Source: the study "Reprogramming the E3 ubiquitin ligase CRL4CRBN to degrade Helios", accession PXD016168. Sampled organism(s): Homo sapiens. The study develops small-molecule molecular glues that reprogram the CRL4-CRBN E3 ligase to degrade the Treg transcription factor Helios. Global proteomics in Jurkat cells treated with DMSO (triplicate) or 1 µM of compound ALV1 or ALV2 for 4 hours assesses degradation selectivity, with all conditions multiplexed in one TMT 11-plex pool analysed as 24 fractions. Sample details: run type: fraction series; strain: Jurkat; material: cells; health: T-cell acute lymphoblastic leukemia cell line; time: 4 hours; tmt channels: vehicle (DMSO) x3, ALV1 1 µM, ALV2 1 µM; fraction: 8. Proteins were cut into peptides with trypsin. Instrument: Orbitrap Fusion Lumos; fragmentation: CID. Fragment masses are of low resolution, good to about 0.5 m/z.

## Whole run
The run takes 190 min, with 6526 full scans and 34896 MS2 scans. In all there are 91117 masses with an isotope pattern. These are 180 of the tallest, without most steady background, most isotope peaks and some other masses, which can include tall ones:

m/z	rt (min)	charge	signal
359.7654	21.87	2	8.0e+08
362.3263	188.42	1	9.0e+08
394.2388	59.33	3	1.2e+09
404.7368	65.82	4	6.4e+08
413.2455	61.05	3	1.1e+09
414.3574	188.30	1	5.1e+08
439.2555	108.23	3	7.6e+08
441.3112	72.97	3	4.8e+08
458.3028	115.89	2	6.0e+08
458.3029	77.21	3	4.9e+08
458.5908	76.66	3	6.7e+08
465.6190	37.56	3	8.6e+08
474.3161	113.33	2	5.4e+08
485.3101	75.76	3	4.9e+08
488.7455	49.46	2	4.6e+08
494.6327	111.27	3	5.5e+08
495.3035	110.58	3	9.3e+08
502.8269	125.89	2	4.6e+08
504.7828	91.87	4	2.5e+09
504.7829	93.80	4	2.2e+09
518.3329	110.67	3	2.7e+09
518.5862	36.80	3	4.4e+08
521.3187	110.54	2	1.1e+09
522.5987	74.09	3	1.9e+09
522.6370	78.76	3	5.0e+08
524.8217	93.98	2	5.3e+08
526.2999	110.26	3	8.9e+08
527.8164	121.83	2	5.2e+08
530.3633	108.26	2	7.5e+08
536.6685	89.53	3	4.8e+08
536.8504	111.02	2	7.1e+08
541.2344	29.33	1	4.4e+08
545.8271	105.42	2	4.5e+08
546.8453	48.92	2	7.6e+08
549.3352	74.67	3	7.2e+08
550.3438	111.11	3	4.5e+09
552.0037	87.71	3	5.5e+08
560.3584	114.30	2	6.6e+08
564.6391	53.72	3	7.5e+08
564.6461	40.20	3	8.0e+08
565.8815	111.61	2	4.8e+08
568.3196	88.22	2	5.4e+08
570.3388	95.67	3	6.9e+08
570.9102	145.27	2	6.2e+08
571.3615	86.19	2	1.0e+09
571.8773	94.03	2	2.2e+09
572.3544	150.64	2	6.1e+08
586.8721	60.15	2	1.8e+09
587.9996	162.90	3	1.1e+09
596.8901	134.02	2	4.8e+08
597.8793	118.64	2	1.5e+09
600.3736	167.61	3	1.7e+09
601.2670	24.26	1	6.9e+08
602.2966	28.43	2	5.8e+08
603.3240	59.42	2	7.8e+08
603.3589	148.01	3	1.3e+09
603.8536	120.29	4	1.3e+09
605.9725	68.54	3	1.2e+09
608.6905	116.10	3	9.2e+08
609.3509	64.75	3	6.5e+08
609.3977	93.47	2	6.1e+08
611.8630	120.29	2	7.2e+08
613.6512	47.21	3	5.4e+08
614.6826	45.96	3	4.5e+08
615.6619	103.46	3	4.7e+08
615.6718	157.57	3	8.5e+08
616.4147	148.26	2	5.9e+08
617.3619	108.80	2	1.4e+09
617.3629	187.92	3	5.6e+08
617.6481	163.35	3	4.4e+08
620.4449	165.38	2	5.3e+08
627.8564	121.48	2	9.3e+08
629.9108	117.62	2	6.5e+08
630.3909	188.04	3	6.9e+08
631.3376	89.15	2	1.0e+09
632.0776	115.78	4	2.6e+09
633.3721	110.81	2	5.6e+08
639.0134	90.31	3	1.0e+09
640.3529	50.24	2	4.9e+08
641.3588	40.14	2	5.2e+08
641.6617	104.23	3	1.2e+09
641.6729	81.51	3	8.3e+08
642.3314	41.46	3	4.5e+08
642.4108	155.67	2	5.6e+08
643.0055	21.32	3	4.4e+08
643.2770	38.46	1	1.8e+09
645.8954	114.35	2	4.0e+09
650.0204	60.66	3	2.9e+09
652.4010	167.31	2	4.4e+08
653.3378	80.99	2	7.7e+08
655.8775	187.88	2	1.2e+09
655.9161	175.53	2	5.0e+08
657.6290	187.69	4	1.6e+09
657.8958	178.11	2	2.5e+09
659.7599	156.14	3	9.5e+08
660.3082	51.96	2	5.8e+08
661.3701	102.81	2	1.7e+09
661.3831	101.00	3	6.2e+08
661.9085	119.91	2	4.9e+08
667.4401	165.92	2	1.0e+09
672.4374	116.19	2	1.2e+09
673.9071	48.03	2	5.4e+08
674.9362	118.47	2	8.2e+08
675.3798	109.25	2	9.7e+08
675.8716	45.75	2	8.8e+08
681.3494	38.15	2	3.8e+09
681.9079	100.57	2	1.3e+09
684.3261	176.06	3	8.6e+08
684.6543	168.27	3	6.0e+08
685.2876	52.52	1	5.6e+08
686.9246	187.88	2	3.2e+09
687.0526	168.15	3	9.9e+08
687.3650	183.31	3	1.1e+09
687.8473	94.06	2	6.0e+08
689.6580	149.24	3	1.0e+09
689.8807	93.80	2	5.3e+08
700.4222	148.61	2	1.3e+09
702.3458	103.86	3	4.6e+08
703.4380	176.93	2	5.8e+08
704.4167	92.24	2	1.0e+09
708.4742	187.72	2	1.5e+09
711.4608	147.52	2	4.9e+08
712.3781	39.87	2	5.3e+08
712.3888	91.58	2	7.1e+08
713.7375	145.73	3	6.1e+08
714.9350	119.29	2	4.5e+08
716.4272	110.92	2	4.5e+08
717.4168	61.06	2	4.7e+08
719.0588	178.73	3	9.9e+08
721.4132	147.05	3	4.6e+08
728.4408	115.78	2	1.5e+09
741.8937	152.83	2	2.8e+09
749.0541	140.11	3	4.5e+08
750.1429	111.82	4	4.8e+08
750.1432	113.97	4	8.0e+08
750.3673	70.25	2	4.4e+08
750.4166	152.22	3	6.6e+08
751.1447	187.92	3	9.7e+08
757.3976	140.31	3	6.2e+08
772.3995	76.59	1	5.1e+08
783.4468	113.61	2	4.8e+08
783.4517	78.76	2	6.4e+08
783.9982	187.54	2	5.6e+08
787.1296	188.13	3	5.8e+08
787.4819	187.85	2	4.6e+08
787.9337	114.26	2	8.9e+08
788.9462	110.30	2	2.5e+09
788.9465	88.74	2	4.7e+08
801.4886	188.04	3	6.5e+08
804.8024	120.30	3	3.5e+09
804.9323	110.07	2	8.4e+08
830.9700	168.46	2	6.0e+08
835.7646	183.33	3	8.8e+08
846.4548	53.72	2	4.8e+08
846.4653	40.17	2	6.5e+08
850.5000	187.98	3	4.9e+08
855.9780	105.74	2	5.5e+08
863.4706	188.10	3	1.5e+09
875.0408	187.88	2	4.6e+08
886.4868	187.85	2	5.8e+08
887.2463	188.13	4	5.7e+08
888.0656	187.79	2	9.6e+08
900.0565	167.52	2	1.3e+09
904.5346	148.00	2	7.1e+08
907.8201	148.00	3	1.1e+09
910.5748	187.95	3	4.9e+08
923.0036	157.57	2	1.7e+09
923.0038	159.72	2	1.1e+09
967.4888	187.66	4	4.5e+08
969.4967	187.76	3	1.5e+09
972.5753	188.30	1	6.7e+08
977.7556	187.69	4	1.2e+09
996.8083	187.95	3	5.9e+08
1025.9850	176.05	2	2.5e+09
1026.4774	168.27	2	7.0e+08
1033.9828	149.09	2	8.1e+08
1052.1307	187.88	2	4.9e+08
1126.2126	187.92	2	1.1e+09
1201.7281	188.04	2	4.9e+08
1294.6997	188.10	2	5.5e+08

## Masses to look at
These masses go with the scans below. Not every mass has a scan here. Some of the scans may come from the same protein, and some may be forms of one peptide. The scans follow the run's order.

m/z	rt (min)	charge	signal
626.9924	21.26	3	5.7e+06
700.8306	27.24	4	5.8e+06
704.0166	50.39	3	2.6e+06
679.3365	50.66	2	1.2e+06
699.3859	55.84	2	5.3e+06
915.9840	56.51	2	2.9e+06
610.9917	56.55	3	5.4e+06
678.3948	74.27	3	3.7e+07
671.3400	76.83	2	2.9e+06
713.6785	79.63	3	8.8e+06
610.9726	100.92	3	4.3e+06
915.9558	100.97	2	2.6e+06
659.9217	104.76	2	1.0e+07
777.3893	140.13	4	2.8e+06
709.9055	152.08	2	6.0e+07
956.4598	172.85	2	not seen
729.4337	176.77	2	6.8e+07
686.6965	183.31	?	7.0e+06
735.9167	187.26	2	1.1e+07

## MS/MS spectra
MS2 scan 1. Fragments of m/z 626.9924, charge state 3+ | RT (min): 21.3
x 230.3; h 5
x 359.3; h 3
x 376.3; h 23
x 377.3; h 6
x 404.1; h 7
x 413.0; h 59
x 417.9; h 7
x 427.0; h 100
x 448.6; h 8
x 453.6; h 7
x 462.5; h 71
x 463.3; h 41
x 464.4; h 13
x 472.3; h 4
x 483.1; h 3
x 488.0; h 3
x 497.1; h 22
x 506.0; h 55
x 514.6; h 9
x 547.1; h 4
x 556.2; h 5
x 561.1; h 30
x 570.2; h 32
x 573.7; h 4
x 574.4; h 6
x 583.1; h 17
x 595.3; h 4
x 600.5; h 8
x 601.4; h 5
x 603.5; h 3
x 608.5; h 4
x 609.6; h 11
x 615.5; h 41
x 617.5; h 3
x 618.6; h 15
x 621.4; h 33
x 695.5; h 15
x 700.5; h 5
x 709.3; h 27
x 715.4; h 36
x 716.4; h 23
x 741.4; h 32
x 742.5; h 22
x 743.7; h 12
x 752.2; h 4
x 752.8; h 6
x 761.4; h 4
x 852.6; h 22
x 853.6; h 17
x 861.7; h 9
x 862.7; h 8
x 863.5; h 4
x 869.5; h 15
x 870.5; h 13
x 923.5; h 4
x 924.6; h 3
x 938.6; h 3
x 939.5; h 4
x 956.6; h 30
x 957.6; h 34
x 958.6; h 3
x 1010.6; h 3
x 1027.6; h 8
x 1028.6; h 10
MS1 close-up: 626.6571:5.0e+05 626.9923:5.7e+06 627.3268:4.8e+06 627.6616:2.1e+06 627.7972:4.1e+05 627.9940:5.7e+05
Likeliest peptide: [+229.1629]-EIQDHASQDYSK[+229.1629] (0.99)
Interpreted peaks: 376.3: y1, 377.3: y1 iso1, 427.0: b5++, 462.5: b6++, 463.3: y2, 464.4: y2 iso1, 472.3: b2, 506.0: b7++, 514.6: y7++, 570.2: b8++, 583.1: y8++, 600.5: b3, 608.5: y3-H2O, 621.4: p-H2O+++, 695.5: y10-H2O++, 715.4: b4, 741.4: y4, 852.6: b5, 869.5: y5, 923.5: b6, 938.6: y6-H2O, 939.5: y6-NH3, 956.6: y6, 1010.6: b7, 1027.6: y7

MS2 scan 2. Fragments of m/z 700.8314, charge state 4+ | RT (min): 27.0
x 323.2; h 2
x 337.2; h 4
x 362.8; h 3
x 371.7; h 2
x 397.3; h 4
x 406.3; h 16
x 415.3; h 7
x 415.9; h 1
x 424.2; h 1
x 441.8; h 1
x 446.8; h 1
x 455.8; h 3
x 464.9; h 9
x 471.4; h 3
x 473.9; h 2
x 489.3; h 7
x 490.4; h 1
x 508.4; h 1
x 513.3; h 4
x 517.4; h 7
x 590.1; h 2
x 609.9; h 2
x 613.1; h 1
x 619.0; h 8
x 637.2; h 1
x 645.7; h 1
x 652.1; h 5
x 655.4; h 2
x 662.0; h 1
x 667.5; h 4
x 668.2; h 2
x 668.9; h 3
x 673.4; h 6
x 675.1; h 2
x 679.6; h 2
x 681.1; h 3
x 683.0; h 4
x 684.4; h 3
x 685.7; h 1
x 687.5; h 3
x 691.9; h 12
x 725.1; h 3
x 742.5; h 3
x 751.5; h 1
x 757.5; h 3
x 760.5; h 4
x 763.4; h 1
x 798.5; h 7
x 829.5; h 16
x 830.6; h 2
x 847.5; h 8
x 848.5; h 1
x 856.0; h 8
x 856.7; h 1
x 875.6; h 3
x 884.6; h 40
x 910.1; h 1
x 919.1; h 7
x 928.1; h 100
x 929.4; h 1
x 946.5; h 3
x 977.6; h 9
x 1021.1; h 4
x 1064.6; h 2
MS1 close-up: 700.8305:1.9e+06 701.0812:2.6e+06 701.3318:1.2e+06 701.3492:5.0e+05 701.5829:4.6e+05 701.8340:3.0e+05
Likeliest peptide: [+229.1629]-ATSPSSSVSGDFDDGHHSVSTPGPSR (0.99)
Interpreted peaks: 471.4: b3-H2O, 489.3: b3, 490.4: b3 iso1, 513.3: y5, 619.0: y18+++, 655.4: b5-H2O, 667.5: y13++, 673.4: b5, 684.4: y7-NH3, 742.5: b6-H2O, 760.5: b6, 798.5: y15++, 829.5: b7-H2O, 830.6: b7-H2O iso1, 856.0: y16++, 884.6: y17++, 928.1: y18++, 946.5: b8, 977.6: y19++, 1021.1: y20++

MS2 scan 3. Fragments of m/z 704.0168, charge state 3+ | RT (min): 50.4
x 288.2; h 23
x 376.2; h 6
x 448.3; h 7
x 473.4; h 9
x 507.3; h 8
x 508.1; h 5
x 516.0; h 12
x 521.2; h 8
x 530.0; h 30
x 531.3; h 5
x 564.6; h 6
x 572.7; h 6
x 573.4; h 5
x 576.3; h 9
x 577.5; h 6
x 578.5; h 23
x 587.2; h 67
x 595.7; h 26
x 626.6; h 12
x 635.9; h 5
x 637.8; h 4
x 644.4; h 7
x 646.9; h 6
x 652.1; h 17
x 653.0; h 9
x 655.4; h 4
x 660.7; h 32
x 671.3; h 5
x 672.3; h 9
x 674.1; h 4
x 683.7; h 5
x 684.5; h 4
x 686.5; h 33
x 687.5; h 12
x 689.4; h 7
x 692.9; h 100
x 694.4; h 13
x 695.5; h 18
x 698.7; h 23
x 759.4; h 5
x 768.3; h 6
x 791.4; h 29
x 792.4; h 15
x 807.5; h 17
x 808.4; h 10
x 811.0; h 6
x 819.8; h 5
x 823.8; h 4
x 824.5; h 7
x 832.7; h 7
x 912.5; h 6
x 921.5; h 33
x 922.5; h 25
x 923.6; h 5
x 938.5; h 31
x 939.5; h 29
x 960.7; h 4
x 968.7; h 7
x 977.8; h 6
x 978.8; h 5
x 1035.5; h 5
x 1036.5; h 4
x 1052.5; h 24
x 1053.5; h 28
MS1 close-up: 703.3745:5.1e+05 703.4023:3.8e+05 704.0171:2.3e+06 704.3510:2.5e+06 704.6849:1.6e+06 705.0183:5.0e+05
Likeliest peptide: [+229.1629]-EATYINHNFSQQC[+57.0215]LR (0.99)
Interpreted peaks: 288.2: y2, 448.3: y3, 530.0: b7++, 531.3: b3, 576.3: y4, 587.2: b8++, 595.7: y9++, 652.1: y10++ or b9-NH3++, 660.7: b9++, 694.4: b4, 791.4: y6, 792.4: y6 iso1, 807.5: b5, 808.4: b5 iso1, 921.5: b6, 922.5: b6 iso1, 938.5: y7, 968.7: b14++, 1035.5: y8-NH3, 1052.5: y8

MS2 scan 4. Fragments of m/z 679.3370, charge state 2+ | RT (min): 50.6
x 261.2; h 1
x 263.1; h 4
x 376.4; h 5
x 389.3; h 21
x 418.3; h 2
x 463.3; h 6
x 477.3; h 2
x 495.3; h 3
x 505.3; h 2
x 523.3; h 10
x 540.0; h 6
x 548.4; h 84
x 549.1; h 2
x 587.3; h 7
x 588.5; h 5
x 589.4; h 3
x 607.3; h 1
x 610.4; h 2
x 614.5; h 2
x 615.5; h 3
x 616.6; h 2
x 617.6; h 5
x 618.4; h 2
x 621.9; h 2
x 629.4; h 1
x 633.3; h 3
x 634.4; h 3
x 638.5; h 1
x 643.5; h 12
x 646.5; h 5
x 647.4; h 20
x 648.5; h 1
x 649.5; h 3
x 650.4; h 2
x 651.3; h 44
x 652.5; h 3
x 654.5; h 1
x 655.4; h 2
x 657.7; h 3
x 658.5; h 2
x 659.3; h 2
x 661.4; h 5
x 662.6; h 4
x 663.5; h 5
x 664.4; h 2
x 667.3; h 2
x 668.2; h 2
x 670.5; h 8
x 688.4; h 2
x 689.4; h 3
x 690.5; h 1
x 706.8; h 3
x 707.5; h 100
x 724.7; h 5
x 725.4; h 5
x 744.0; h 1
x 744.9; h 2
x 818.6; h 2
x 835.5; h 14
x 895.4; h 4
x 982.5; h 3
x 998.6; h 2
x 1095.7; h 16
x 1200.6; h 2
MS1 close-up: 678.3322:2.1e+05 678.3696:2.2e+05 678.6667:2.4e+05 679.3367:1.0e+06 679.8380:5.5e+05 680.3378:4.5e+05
Likeliest peptide: DM[+15.9949]PYQPFSK[+229.1629] (0.99)
Interpreted peaks: 263.1: b2, 376.4: y1, 463.3: y2, 495.3: a4, 523.3: b4, 548.4: y7++, 610.4: y3, 621.9: y8++, 633.3: b5-H2O, 634.4: b5-NH3, 651.3: b5, 652.5: b5 iso1, 670.5: p-H2O++, 689.4: y4-H2O, 707.5: y4, 818.6: y5-NH3, 835.5: y5, 895.4: b7, 982.5: b8, 1095.7: y7

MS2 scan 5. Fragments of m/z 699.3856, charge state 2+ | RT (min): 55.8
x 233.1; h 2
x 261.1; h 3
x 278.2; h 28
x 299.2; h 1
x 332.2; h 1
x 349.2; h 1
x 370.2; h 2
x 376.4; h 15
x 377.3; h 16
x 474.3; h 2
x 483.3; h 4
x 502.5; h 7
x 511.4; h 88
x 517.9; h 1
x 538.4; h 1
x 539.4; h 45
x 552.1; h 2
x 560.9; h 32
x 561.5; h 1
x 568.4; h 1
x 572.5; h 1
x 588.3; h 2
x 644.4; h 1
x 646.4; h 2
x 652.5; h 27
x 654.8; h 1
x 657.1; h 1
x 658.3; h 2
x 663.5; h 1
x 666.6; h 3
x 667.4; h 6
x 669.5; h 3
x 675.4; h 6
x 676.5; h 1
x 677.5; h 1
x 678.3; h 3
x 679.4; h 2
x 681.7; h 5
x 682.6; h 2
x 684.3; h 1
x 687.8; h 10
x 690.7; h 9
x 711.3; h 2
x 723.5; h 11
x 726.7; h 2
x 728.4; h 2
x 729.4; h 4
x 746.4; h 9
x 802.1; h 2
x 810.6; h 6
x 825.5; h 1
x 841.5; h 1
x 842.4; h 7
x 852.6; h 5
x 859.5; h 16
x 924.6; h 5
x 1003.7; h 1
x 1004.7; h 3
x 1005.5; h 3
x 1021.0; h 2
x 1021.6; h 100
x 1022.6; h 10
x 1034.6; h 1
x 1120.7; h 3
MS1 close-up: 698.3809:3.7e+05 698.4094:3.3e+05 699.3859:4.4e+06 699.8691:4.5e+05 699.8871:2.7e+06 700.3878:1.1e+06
Likeliest peptide: YNVPNSAIYK[+229.1629] (0.99)
Interpreted peaks: 261.1: b2-NH3, 278.2: b2, 376.4: y1, 377.3: b3, 511.4: y7++, 539.4: y2, 560.9: y8++, 652.5: y3, 658.3: b6-NH3, 675.4: b6, 676.5: b6 iso1, 690.7: p-H2O++, 723.5: y4, 728.4: b7-H2O, 729.4: b7-NH3, 746.4: b7, 810.6: y5, 842.4: b8-NH3, 859.5: b8, 924.6: y6, 1021.6: y7, 1120.7: y8

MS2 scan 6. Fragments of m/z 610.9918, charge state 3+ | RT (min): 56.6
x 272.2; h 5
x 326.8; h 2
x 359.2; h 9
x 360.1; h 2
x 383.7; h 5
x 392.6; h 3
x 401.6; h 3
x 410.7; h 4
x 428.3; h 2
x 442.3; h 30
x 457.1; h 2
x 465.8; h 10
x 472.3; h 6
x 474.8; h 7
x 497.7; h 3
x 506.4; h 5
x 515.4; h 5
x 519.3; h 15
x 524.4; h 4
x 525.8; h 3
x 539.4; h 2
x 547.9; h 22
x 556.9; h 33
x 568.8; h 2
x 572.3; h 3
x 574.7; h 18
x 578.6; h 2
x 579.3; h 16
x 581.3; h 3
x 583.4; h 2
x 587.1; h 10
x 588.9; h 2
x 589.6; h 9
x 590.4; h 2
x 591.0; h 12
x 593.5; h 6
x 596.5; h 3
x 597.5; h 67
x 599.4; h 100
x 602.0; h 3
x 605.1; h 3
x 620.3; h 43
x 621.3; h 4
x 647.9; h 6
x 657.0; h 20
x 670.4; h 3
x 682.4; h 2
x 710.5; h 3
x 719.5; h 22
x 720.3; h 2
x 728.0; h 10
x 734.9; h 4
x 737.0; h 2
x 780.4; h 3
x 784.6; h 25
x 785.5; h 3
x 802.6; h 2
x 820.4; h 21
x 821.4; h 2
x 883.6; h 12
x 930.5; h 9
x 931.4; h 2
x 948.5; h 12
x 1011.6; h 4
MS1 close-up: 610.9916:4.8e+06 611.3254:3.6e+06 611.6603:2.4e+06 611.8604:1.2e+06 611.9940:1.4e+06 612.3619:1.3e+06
Likeliest peptide: [+229.1629]-LEPTNVQTVTC[+57.0215]SPR (0.99)
Interpreted peaks: 272.2: y2, 359.2: y3, 360.1: y3 iso1, 410.7: y7++, 442.3: b6++, 465.8: y8-H2O++, 472.3: b2, 474.8: y8++, 506.4: b7++, 519.3: y4, 524.4: y9++, 547.9: b8-H2O++, 556.9: b8++, 581.3: y10++, 597.5: b9-H2O++, 620.3: y5, 621.3: y5 iso1, 647.9: b10-H2O++, 657.0: b10++, 670.4: b4, 719.5: y6, 720.3: y6 iso1, 728.0: b11-H2O++, 780.4: b12++, 784.6: b5, 785.5: b5 iso1, 820.4: y7, 821.4: y7 iso1, 883.6: b6, 930.5: y8-H2O, 931.4: y8-H2O iso1, 948.5: y8, 1011.6: b7

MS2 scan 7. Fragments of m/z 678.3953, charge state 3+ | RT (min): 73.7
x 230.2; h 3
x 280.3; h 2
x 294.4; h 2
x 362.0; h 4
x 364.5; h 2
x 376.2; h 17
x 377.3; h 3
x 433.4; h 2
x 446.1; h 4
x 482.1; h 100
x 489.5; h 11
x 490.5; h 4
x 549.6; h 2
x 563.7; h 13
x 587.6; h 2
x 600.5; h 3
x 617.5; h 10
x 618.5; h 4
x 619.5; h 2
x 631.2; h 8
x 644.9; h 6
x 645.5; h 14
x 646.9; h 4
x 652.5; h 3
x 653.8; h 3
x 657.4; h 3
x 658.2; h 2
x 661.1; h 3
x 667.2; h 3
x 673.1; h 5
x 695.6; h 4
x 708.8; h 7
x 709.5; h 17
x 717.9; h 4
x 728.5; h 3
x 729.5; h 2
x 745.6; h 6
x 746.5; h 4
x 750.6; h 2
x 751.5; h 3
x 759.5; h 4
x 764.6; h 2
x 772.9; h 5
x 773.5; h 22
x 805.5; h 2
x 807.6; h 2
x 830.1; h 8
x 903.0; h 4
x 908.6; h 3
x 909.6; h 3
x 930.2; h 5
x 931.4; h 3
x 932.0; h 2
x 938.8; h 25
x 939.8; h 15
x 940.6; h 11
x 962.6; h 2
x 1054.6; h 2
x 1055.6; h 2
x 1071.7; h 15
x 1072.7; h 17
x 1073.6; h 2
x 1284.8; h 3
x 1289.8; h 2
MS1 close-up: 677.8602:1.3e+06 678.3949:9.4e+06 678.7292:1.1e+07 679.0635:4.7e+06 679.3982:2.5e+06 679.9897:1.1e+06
Likeliest peptide: [+229.1629]-K[+229.1629]YPDYYQQIK[+229.1629] (0.99)
Interpreted peaks: 294.4: b1++, 376.2: y1 or b2++, 482.1: b4++, 489.5: y2, 490.5: y2 iso1, 563.7: b5++, 587.6: b1, 600.5: y3-NH3, 617.5: y3, 618.5: y3 iso1, 644.9: b6++, 728.5: y4-NH3, 745.6: y4, 746.5: y4 iso1, 750.6: b2, 908.6: y5, 1054.6: y6-NH3, 1071.7: y6

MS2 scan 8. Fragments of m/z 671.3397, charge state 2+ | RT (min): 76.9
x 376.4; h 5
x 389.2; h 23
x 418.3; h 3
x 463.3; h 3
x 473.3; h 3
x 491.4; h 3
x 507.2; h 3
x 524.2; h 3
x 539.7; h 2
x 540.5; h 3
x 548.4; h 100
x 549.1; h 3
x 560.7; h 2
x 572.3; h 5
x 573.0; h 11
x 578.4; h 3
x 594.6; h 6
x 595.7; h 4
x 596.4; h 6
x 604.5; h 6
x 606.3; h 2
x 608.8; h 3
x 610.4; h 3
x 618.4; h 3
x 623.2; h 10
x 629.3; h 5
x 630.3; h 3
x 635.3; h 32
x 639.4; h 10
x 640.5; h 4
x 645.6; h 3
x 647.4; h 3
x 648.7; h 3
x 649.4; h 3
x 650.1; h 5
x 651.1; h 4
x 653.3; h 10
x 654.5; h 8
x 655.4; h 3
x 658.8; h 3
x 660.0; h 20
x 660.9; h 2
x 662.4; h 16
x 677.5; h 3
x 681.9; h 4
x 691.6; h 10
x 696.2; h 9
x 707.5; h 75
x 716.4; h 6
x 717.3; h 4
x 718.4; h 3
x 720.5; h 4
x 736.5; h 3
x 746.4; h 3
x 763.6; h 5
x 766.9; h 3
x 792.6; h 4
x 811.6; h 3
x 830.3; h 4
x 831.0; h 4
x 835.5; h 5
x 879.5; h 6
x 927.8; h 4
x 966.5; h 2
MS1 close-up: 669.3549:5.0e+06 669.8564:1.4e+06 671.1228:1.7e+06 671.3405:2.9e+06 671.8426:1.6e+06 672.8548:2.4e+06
Relative to scan 4, the neutral mass is about 15.99 Da lighter. Recurring here: scan 4's y1, y2, y3, y4, y5 and y7++. Moved by the same mass: that scan's b4 to 507.2, b5 to 635.3, b8 to 966.5.
Likeliest peptide: DMPYQPFSK[+229.1629] (0.99)
Interpreted peaks: 376.4: y1, 463.3: y2, 507.2: b4, 548.4: y7++, 610.4: y3, 618.4: b5-NH3, 635.3: b5, 662.4: p-H2O++, 707.5: y4, 835.5: y5, 966.5: b8

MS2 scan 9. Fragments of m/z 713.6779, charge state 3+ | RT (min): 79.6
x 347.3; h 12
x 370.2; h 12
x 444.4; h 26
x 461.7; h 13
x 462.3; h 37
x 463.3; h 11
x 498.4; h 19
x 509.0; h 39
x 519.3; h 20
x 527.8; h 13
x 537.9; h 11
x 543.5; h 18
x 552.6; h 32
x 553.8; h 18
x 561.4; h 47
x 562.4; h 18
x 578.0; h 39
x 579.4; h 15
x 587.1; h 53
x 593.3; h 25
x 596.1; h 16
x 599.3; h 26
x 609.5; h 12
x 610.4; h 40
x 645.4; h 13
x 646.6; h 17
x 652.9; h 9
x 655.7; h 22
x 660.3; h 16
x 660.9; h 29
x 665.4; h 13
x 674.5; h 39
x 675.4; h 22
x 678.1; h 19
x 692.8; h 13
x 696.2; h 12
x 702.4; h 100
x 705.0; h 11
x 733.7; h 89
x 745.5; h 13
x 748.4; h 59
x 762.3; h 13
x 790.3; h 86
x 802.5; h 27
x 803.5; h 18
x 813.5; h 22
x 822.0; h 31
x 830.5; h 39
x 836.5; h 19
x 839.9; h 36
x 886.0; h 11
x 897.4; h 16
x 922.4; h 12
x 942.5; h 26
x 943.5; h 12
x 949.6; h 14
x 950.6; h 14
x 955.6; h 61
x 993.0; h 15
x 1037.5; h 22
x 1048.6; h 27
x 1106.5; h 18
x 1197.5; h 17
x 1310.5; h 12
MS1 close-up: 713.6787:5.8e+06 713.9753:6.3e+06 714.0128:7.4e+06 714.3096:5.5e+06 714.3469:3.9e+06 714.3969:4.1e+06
Likeliest peptide: [+229.1629]-FHEEDESSFQLVDTAR (0.99)
Interpreted peaks: 347.3: y3, 444.4: b5++ or y4-H2O, 462.3: y4, 463.3: y4 iso1, 509.0: b6++, 552.6: b7++, 561.4: y5, 587.1: b8-H2O++, 596.1: b8++, 674.5: y6, 675.4: y6 iso1, 733.7: b10++, 790.3: b11++, 802.5: y7, 803.5: y7 iso1, 813.5: y14++, 830.5: b12-H2O++, 839.9: b12++, 897.4: b13++, 949.6: y8

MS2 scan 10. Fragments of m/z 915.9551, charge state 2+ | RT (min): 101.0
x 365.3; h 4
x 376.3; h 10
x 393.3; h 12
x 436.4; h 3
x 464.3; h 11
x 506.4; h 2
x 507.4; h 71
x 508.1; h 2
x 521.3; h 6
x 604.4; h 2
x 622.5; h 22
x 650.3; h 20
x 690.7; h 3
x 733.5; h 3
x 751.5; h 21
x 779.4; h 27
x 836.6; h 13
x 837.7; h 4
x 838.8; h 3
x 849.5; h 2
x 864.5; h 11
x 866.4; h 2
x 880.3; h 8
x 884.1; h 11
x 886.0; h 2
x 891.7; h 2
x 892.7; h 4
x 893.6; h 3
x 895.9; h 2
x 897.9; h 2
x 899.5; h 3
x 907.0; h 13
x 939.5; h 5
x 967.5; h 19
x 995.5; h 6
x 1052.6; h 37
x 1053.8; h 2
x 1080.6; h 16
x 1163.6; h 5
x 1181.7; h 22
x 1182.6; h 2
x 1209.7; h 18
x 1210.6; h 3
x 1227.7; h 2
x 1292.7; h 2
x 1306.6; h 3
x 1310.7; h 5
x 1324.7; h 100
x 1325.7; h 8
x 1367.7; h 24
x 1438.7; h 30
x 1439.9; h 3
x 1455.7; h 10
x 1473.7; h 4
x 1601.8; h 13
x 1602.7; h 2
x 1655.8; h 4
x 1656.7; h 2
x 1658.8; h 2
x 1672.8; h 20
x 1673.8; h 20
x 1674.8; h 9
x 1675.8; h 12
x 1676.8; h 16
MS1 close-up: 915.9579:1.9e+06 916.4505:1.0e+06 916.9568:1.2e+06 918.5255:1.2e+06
Likeliest peptide: [+229.1629]-YAGEEGMIEDMK[+229.1629] (0.99)
Interpreted peaks: 365.3: a1, 376.3: y1, 393.3: b1, 436.4: a2, 464.3: b2, 507.4: y2, 521.3: b3, 604.4: y3-H2O, 622.5: y3, 650.3: b4, 733.5: y4-H2O, 751.5: y4, 779.4: b5, 836.6: b6, 837.7: b6 iso1, 864.5: y5, 907.0: p-H2O++, 939.5: a7, 967.5: b7, 995.5: y6, 1052.6: y7, 1053.8: y7 iso1, 1080.6: b8, 1163.6: y8-H2O, 1181.7: y8, 1182.6: y8 iso1, 1209.7: b9, 1210.6: b9 iso1, 1292.7: y9-H2O, 1306.6: b10-H2O, 1310.7: y9, 1324.7: b10, 1325.7: b10 iso1, 1367.7: y10, 1438.7: y11, 1439.9: y11 iso1, 1455.7: b11

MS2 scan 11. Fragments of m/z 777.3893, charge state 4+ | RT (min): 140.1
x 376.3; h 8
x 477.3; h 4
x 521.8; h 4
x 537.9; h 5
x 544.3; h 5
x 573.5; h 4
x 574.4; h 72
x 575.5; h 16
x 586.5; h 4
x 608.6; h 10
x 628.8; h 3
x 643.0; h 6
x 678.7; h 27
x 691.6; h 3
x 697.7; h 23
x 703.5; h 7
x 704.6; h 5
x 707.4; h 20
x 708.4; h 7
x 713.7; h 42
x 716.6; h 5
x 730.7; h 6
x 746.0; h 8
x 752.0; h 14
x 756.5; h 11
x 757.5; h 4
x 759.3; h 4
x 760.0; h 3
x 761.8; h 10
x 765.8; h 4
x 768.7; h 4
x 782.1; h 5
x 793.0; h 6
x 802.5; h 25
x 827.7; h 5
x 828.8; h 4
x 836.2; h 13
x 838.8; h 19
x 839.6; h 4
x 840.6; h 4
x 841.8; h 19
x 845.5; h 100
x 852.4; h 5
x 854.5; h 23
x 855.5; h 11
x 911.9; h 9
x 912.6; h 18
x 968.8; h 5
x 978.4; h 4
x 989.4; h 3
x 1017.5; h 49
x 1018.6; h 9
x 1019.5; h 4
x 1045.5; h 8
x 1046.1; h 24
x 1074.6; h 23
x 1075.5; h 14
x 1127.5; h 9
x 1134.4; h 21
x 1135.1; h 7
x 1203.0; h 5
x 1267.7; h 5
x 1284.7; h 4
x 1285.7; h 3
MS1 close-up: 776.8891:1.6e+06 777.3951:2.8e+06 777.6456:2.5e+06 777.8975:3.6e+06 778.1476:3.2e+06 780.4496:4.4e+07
Likeliest peptide: [+229.1629]-DGAAYFYGPIFIHPEETEHEPTK[+229.1629] (0.90)
Interpreted peaks: 376.3: y1, 477.3: y2, 544.3: b4, 574.4: y3, 575.5: y3 iso1, 608.6: y13+++, 678.7: y15+++, 697.7: y16+++, 703.5: y4, 707.4: b5, 708.4: b5 iso1, 713.7: y10++, 752.0: y17+++, 782.1: y11++, 802.5: b19+++, 838.8: y12++, 841.8: b13++, 845.5: b20+++, 854.5: b6, 855.5: b6 iso1, 911.9: y13++, 968.8: y14++, 1017.5: b7, 1018.6: b7 iso1, 1074.6: b8, 1075.5: b8 iso1, 1127.5: y17++, 1134.4: b18++, 1284.7: b10, 1285.7: b10 iso1

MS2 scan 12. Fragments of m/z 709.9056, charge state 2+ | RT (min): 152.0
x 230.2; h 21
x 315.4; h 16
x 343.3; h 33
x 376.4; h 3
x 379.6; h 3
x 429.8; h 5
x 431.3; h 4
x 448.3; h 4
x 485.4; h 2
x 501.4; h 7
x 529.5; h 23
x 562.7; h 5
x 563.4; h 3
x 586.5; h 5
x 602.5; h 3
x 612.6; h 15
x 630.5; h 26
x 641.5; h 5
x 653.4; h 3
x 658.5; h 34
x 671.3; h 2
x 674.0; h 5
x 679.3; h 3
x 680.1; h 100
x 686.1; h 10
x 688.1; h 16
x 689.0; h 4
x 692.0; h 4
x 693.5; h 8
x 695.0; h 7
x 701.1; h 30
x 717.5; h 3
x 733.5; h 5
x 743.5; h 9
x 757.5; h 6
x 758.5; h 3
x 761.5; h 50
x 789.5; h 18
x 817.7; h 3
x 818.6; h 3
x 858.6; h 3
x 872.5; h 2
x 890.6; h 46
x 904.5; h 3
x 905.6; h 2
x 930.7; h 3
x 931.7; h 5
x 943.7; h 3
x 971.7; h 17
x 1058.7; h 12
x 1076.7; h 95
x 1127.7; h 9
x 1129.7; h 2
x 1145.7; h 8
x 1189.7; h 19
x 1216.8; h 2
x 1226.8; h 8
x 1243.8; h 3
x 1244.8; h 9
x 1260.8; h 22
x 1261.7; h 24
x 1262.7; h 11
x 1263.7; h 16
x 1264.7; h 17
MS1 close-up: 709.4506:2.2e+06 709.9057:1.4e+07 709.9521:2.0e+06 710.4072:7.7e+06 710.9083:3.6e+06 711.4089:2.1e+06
Likeliest peptide: [+229.1629]-LWTMPISSVR (0.99)
Interpreted peaks: 315.4: a1, 343.3: b1, 431.3: y4-NH3, 448.3: y4, 501.4: a2, 529.5: b2, 602.5: a3, 612.6: b3-H2O, 630.5: b3, 641.5: y6-NH3, 658.5: y6, 701.1: p-H2O++, 733.5: a4, 743.5: b4-H2O, 761.5: b4, 789.5: y7, 858.6: b5, 872.5: y8-H2O, 890.6: y8, 943.7: a6, 971.7: b6, 1058.7: b7, 1076.7: y9, 1127.7: b8-H2O, 1145.7: b8, 1216.8: a9, 1226.8: b9-H2O, 1244.8: b9

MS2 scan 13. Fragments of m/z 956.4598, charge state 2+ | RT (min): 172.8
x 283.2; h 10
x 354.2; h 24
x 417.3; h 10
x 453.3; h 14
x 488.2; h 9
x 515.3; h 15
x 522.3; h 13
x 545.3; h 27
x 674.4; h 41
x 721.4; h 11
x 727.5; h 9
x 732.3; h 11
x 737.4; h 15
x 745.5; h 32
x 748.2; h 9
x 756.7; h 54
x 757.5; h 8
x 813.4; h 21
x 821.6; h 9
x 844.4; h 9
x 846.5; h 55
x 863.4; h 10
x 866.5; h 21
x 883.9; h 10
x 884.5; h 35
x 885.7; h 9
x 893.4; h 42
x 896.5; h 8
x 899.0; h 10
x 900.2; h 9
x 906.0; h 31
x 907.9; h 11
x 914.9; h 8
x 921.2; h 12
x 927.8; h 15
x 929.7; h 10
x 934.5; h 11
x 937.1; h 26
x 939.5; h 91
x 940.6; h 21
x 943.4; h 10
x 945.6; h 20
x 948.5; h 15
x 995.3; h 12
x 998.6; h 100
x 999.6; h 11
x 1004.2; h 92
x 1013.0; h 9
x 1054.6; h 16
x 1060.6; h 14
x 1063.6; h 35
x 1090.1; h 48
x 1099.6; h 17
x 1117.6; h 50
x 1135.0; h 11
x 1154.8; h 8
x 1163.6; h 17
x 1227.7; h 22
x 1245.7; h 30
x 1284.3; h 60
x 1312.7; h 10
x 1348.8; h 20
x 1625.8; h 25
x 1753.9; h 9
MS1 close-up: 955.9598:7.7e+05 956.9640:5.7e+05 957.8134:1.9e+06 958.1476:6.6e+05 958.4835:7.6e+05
Likeliest peptide: not identified

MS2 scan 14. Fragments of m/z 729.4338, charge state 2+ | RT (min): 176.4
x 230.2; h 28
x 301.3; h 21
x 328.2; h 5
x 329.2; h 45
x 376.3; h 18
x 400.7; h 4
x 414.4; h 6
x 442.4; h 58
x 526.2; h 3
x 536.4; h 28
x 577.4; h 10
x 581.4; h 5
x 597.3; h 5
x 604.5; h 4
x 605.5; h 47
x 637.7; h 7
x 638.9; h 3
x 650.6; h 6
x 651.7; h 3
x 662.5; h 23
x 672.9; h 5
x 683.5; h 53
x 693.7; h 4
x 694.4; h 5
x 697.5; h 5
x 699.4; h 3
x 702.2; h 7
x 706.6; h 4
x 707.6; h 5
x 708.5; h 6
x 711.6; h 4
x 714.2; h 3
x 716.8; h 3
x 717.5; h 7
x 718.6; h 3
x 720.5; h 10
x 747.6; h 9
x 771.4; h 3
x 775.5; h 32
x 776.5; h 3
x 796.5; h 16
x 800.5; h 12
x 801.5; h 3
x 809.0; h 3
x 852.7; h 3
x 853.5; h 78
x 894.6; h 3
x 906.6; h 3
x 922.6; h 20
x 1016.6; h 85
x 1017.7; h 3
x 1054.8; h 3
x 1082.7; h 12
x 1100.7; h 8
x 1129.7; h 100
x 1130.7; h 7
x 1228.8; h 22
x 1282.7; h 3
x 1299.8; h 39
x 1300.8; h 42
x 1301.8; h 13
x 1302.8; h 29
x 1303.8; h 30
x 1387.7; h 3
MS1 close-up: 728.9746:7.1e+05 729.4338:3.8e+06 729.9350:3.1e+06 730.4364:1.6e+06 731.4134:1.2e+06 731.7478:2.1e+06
Likeliest peptide: [+229.1629]-VLYGLFC[+57.0215]K[+229.1629] (0.99)
Interpreted peaks: 301.3: a1, 329.2: b1, 376.3: y1, 414.4: a2, 442.4: b2, 536.4: y2, 577.4: a3, 605.5: b3, 662.5: b4, 683.5: y3, 720.5: p-H2O++, 747.6: a5, 775.5: b5, 776.5: b5 iso1, 796.5: y4, 853.5: y5, 894.6: a6, 922.6: b6, 1016.6: y6, 1017.7: y6 iso1, 1082.7: b7, 1129.7: y7, 1130.7: y7 iso1

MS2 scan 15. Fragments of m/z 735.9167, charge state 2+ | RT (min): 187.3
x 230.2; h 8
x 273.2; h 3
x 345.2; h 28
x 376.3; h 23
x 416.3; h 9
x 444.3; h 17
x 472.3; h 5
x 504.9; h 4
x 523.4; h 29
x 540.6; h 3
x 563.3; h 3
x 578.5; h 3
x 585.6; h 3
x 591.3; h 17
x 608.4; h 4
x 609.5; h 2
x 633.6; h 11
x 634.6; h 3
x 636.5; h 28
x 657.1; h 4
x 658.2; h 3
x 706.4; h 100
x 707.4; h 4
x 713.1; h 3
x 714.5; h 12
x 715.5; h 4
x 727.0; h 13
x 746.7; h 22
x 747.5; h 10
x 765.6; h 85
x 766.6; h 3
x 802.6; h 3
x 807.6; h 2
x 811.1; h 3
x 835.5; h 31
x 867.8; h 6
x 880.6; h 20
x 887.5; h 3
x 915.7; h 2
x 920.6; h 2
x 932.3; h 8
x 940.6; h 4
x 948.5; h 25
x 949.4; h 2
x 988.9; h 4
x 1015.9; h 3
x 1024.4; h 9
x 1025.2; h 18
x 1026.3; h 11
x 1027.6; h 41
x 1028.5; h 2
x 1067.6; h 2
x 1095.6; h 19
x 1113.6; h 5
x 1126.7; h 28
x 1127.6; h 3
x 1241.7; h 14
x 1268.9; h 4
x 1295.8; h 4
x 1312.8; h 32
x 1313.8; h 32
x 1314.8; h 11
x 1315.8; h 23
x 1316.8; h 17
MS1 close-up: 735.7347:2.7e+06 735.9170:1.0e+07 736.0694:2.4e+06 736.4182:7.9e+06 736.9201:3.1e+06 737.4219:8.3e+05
Likeliest peptide: [+229.1629]-DVFDELFK[+229.1629] (0.99)
Interpreted peaks: 345.2: b1, 376.3: y1, 416.3: a2, 444.3: b2, 523.4: y2, 591.3: b3, 636.5: y3, 706.4: b4, 707.4: b4 iso1, 727.0: p-H2O++, 765.6: y4, 766.6: y4 iso1, 835.5: b5, 880.6: y5, 920.6: a6, 948.5: b6, 949.4: b6 iso1, 1027.6: y6, 1028.5: y6 iso1, 1067.6: a7, 1095.6: b7, 1126.7: y7, 1127.6: y7 iso1

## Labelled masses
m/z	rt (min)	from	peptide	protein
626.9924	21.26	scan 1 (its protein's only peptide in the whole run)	[+229.1629]-EIQDHASQDYSK[+229.1629]	CD1C (rests on one peptide)
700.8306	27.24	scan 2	[+229.1629]-ATSPSSSVSGDFDDGHHSVSTPGPSR	PBRM1
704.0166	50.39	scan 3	[+229.1629]-EATYINHNFSQQC[+57.0215]LR	EIF3D
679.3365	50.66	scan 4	DM[+15.9949]PYQPFSK[+229.1629]	EIF3D
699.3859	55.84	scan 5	YNVPNSAIYK[+229.1629]	PBRM1
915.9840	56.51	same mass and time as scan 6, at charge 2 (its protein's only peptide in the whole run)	[+229.1629]-LEPTNVQTVTC[+57.0215]SPR	CDC6 (rests on one peptide)
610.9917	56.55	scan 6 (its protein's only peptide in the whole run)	[+229.1629]-LEPTNVQTVTC[+57.0215]SPR	CDC6 (rests on one peptide)
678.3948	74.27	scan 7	[+229.1629]-K[+229.1629]YPDYYQQIK[+229.1629]	PBRM1
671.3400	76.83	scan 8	DMPYQPFSK[+229.1629]	EIF3D
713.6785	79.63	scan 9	[+229.1629]-FHEEDESSFQLVDTAR	EIF3D
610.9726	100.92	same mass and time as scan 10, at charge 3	[+229.1629]-YAGEEGMIEDMK[+229.1629]	PBRM1
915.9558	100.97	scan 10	[+229.1629]-YAGEEGMIEDMK[+229.1629]	PBRM1
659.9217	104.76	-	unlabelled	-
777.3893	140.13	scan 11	[+229.1629]-DGAAYFYGPIFIHPEETEHEPTK[+229.1629]	PBRM1
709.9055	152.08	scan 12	[+229.1629]-LWTMPISSVR	PBRM1
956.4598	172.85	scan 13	unlabelled	-
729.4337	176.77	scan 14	[+229.1629]-VLYGLFC[+57.0215]K[+229.1629]	PARVG
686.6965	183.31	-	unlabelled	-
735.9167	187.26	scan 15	[+229.1629]-DVFDELFK[+229.1629]	PARVG

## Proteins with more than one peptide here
- Scans 2, 5, 7, 10, 11 and 12: 6 peptides of Protein polybromo-1 (PBRM1, Q86U86). These scans cover residues 8-33, 416-425, 462-471, 580-591, 1075-1084 and 1186-1208 of its 1689 residues.
- Scans 3, 4, 8 and 9: 3 peptides of Eukaryotic translation initiation factor 3 subunit D (EIF3D, O15371). These scans cover residues 27-35, 72-87 and 315-329 of its 548 residues.
- Scans 14 and 15: 2 peptides of Gamma-parvin (PARVG, Q9HBI0). These scans cover residues 196-203 and 308-315 of its 331 residues.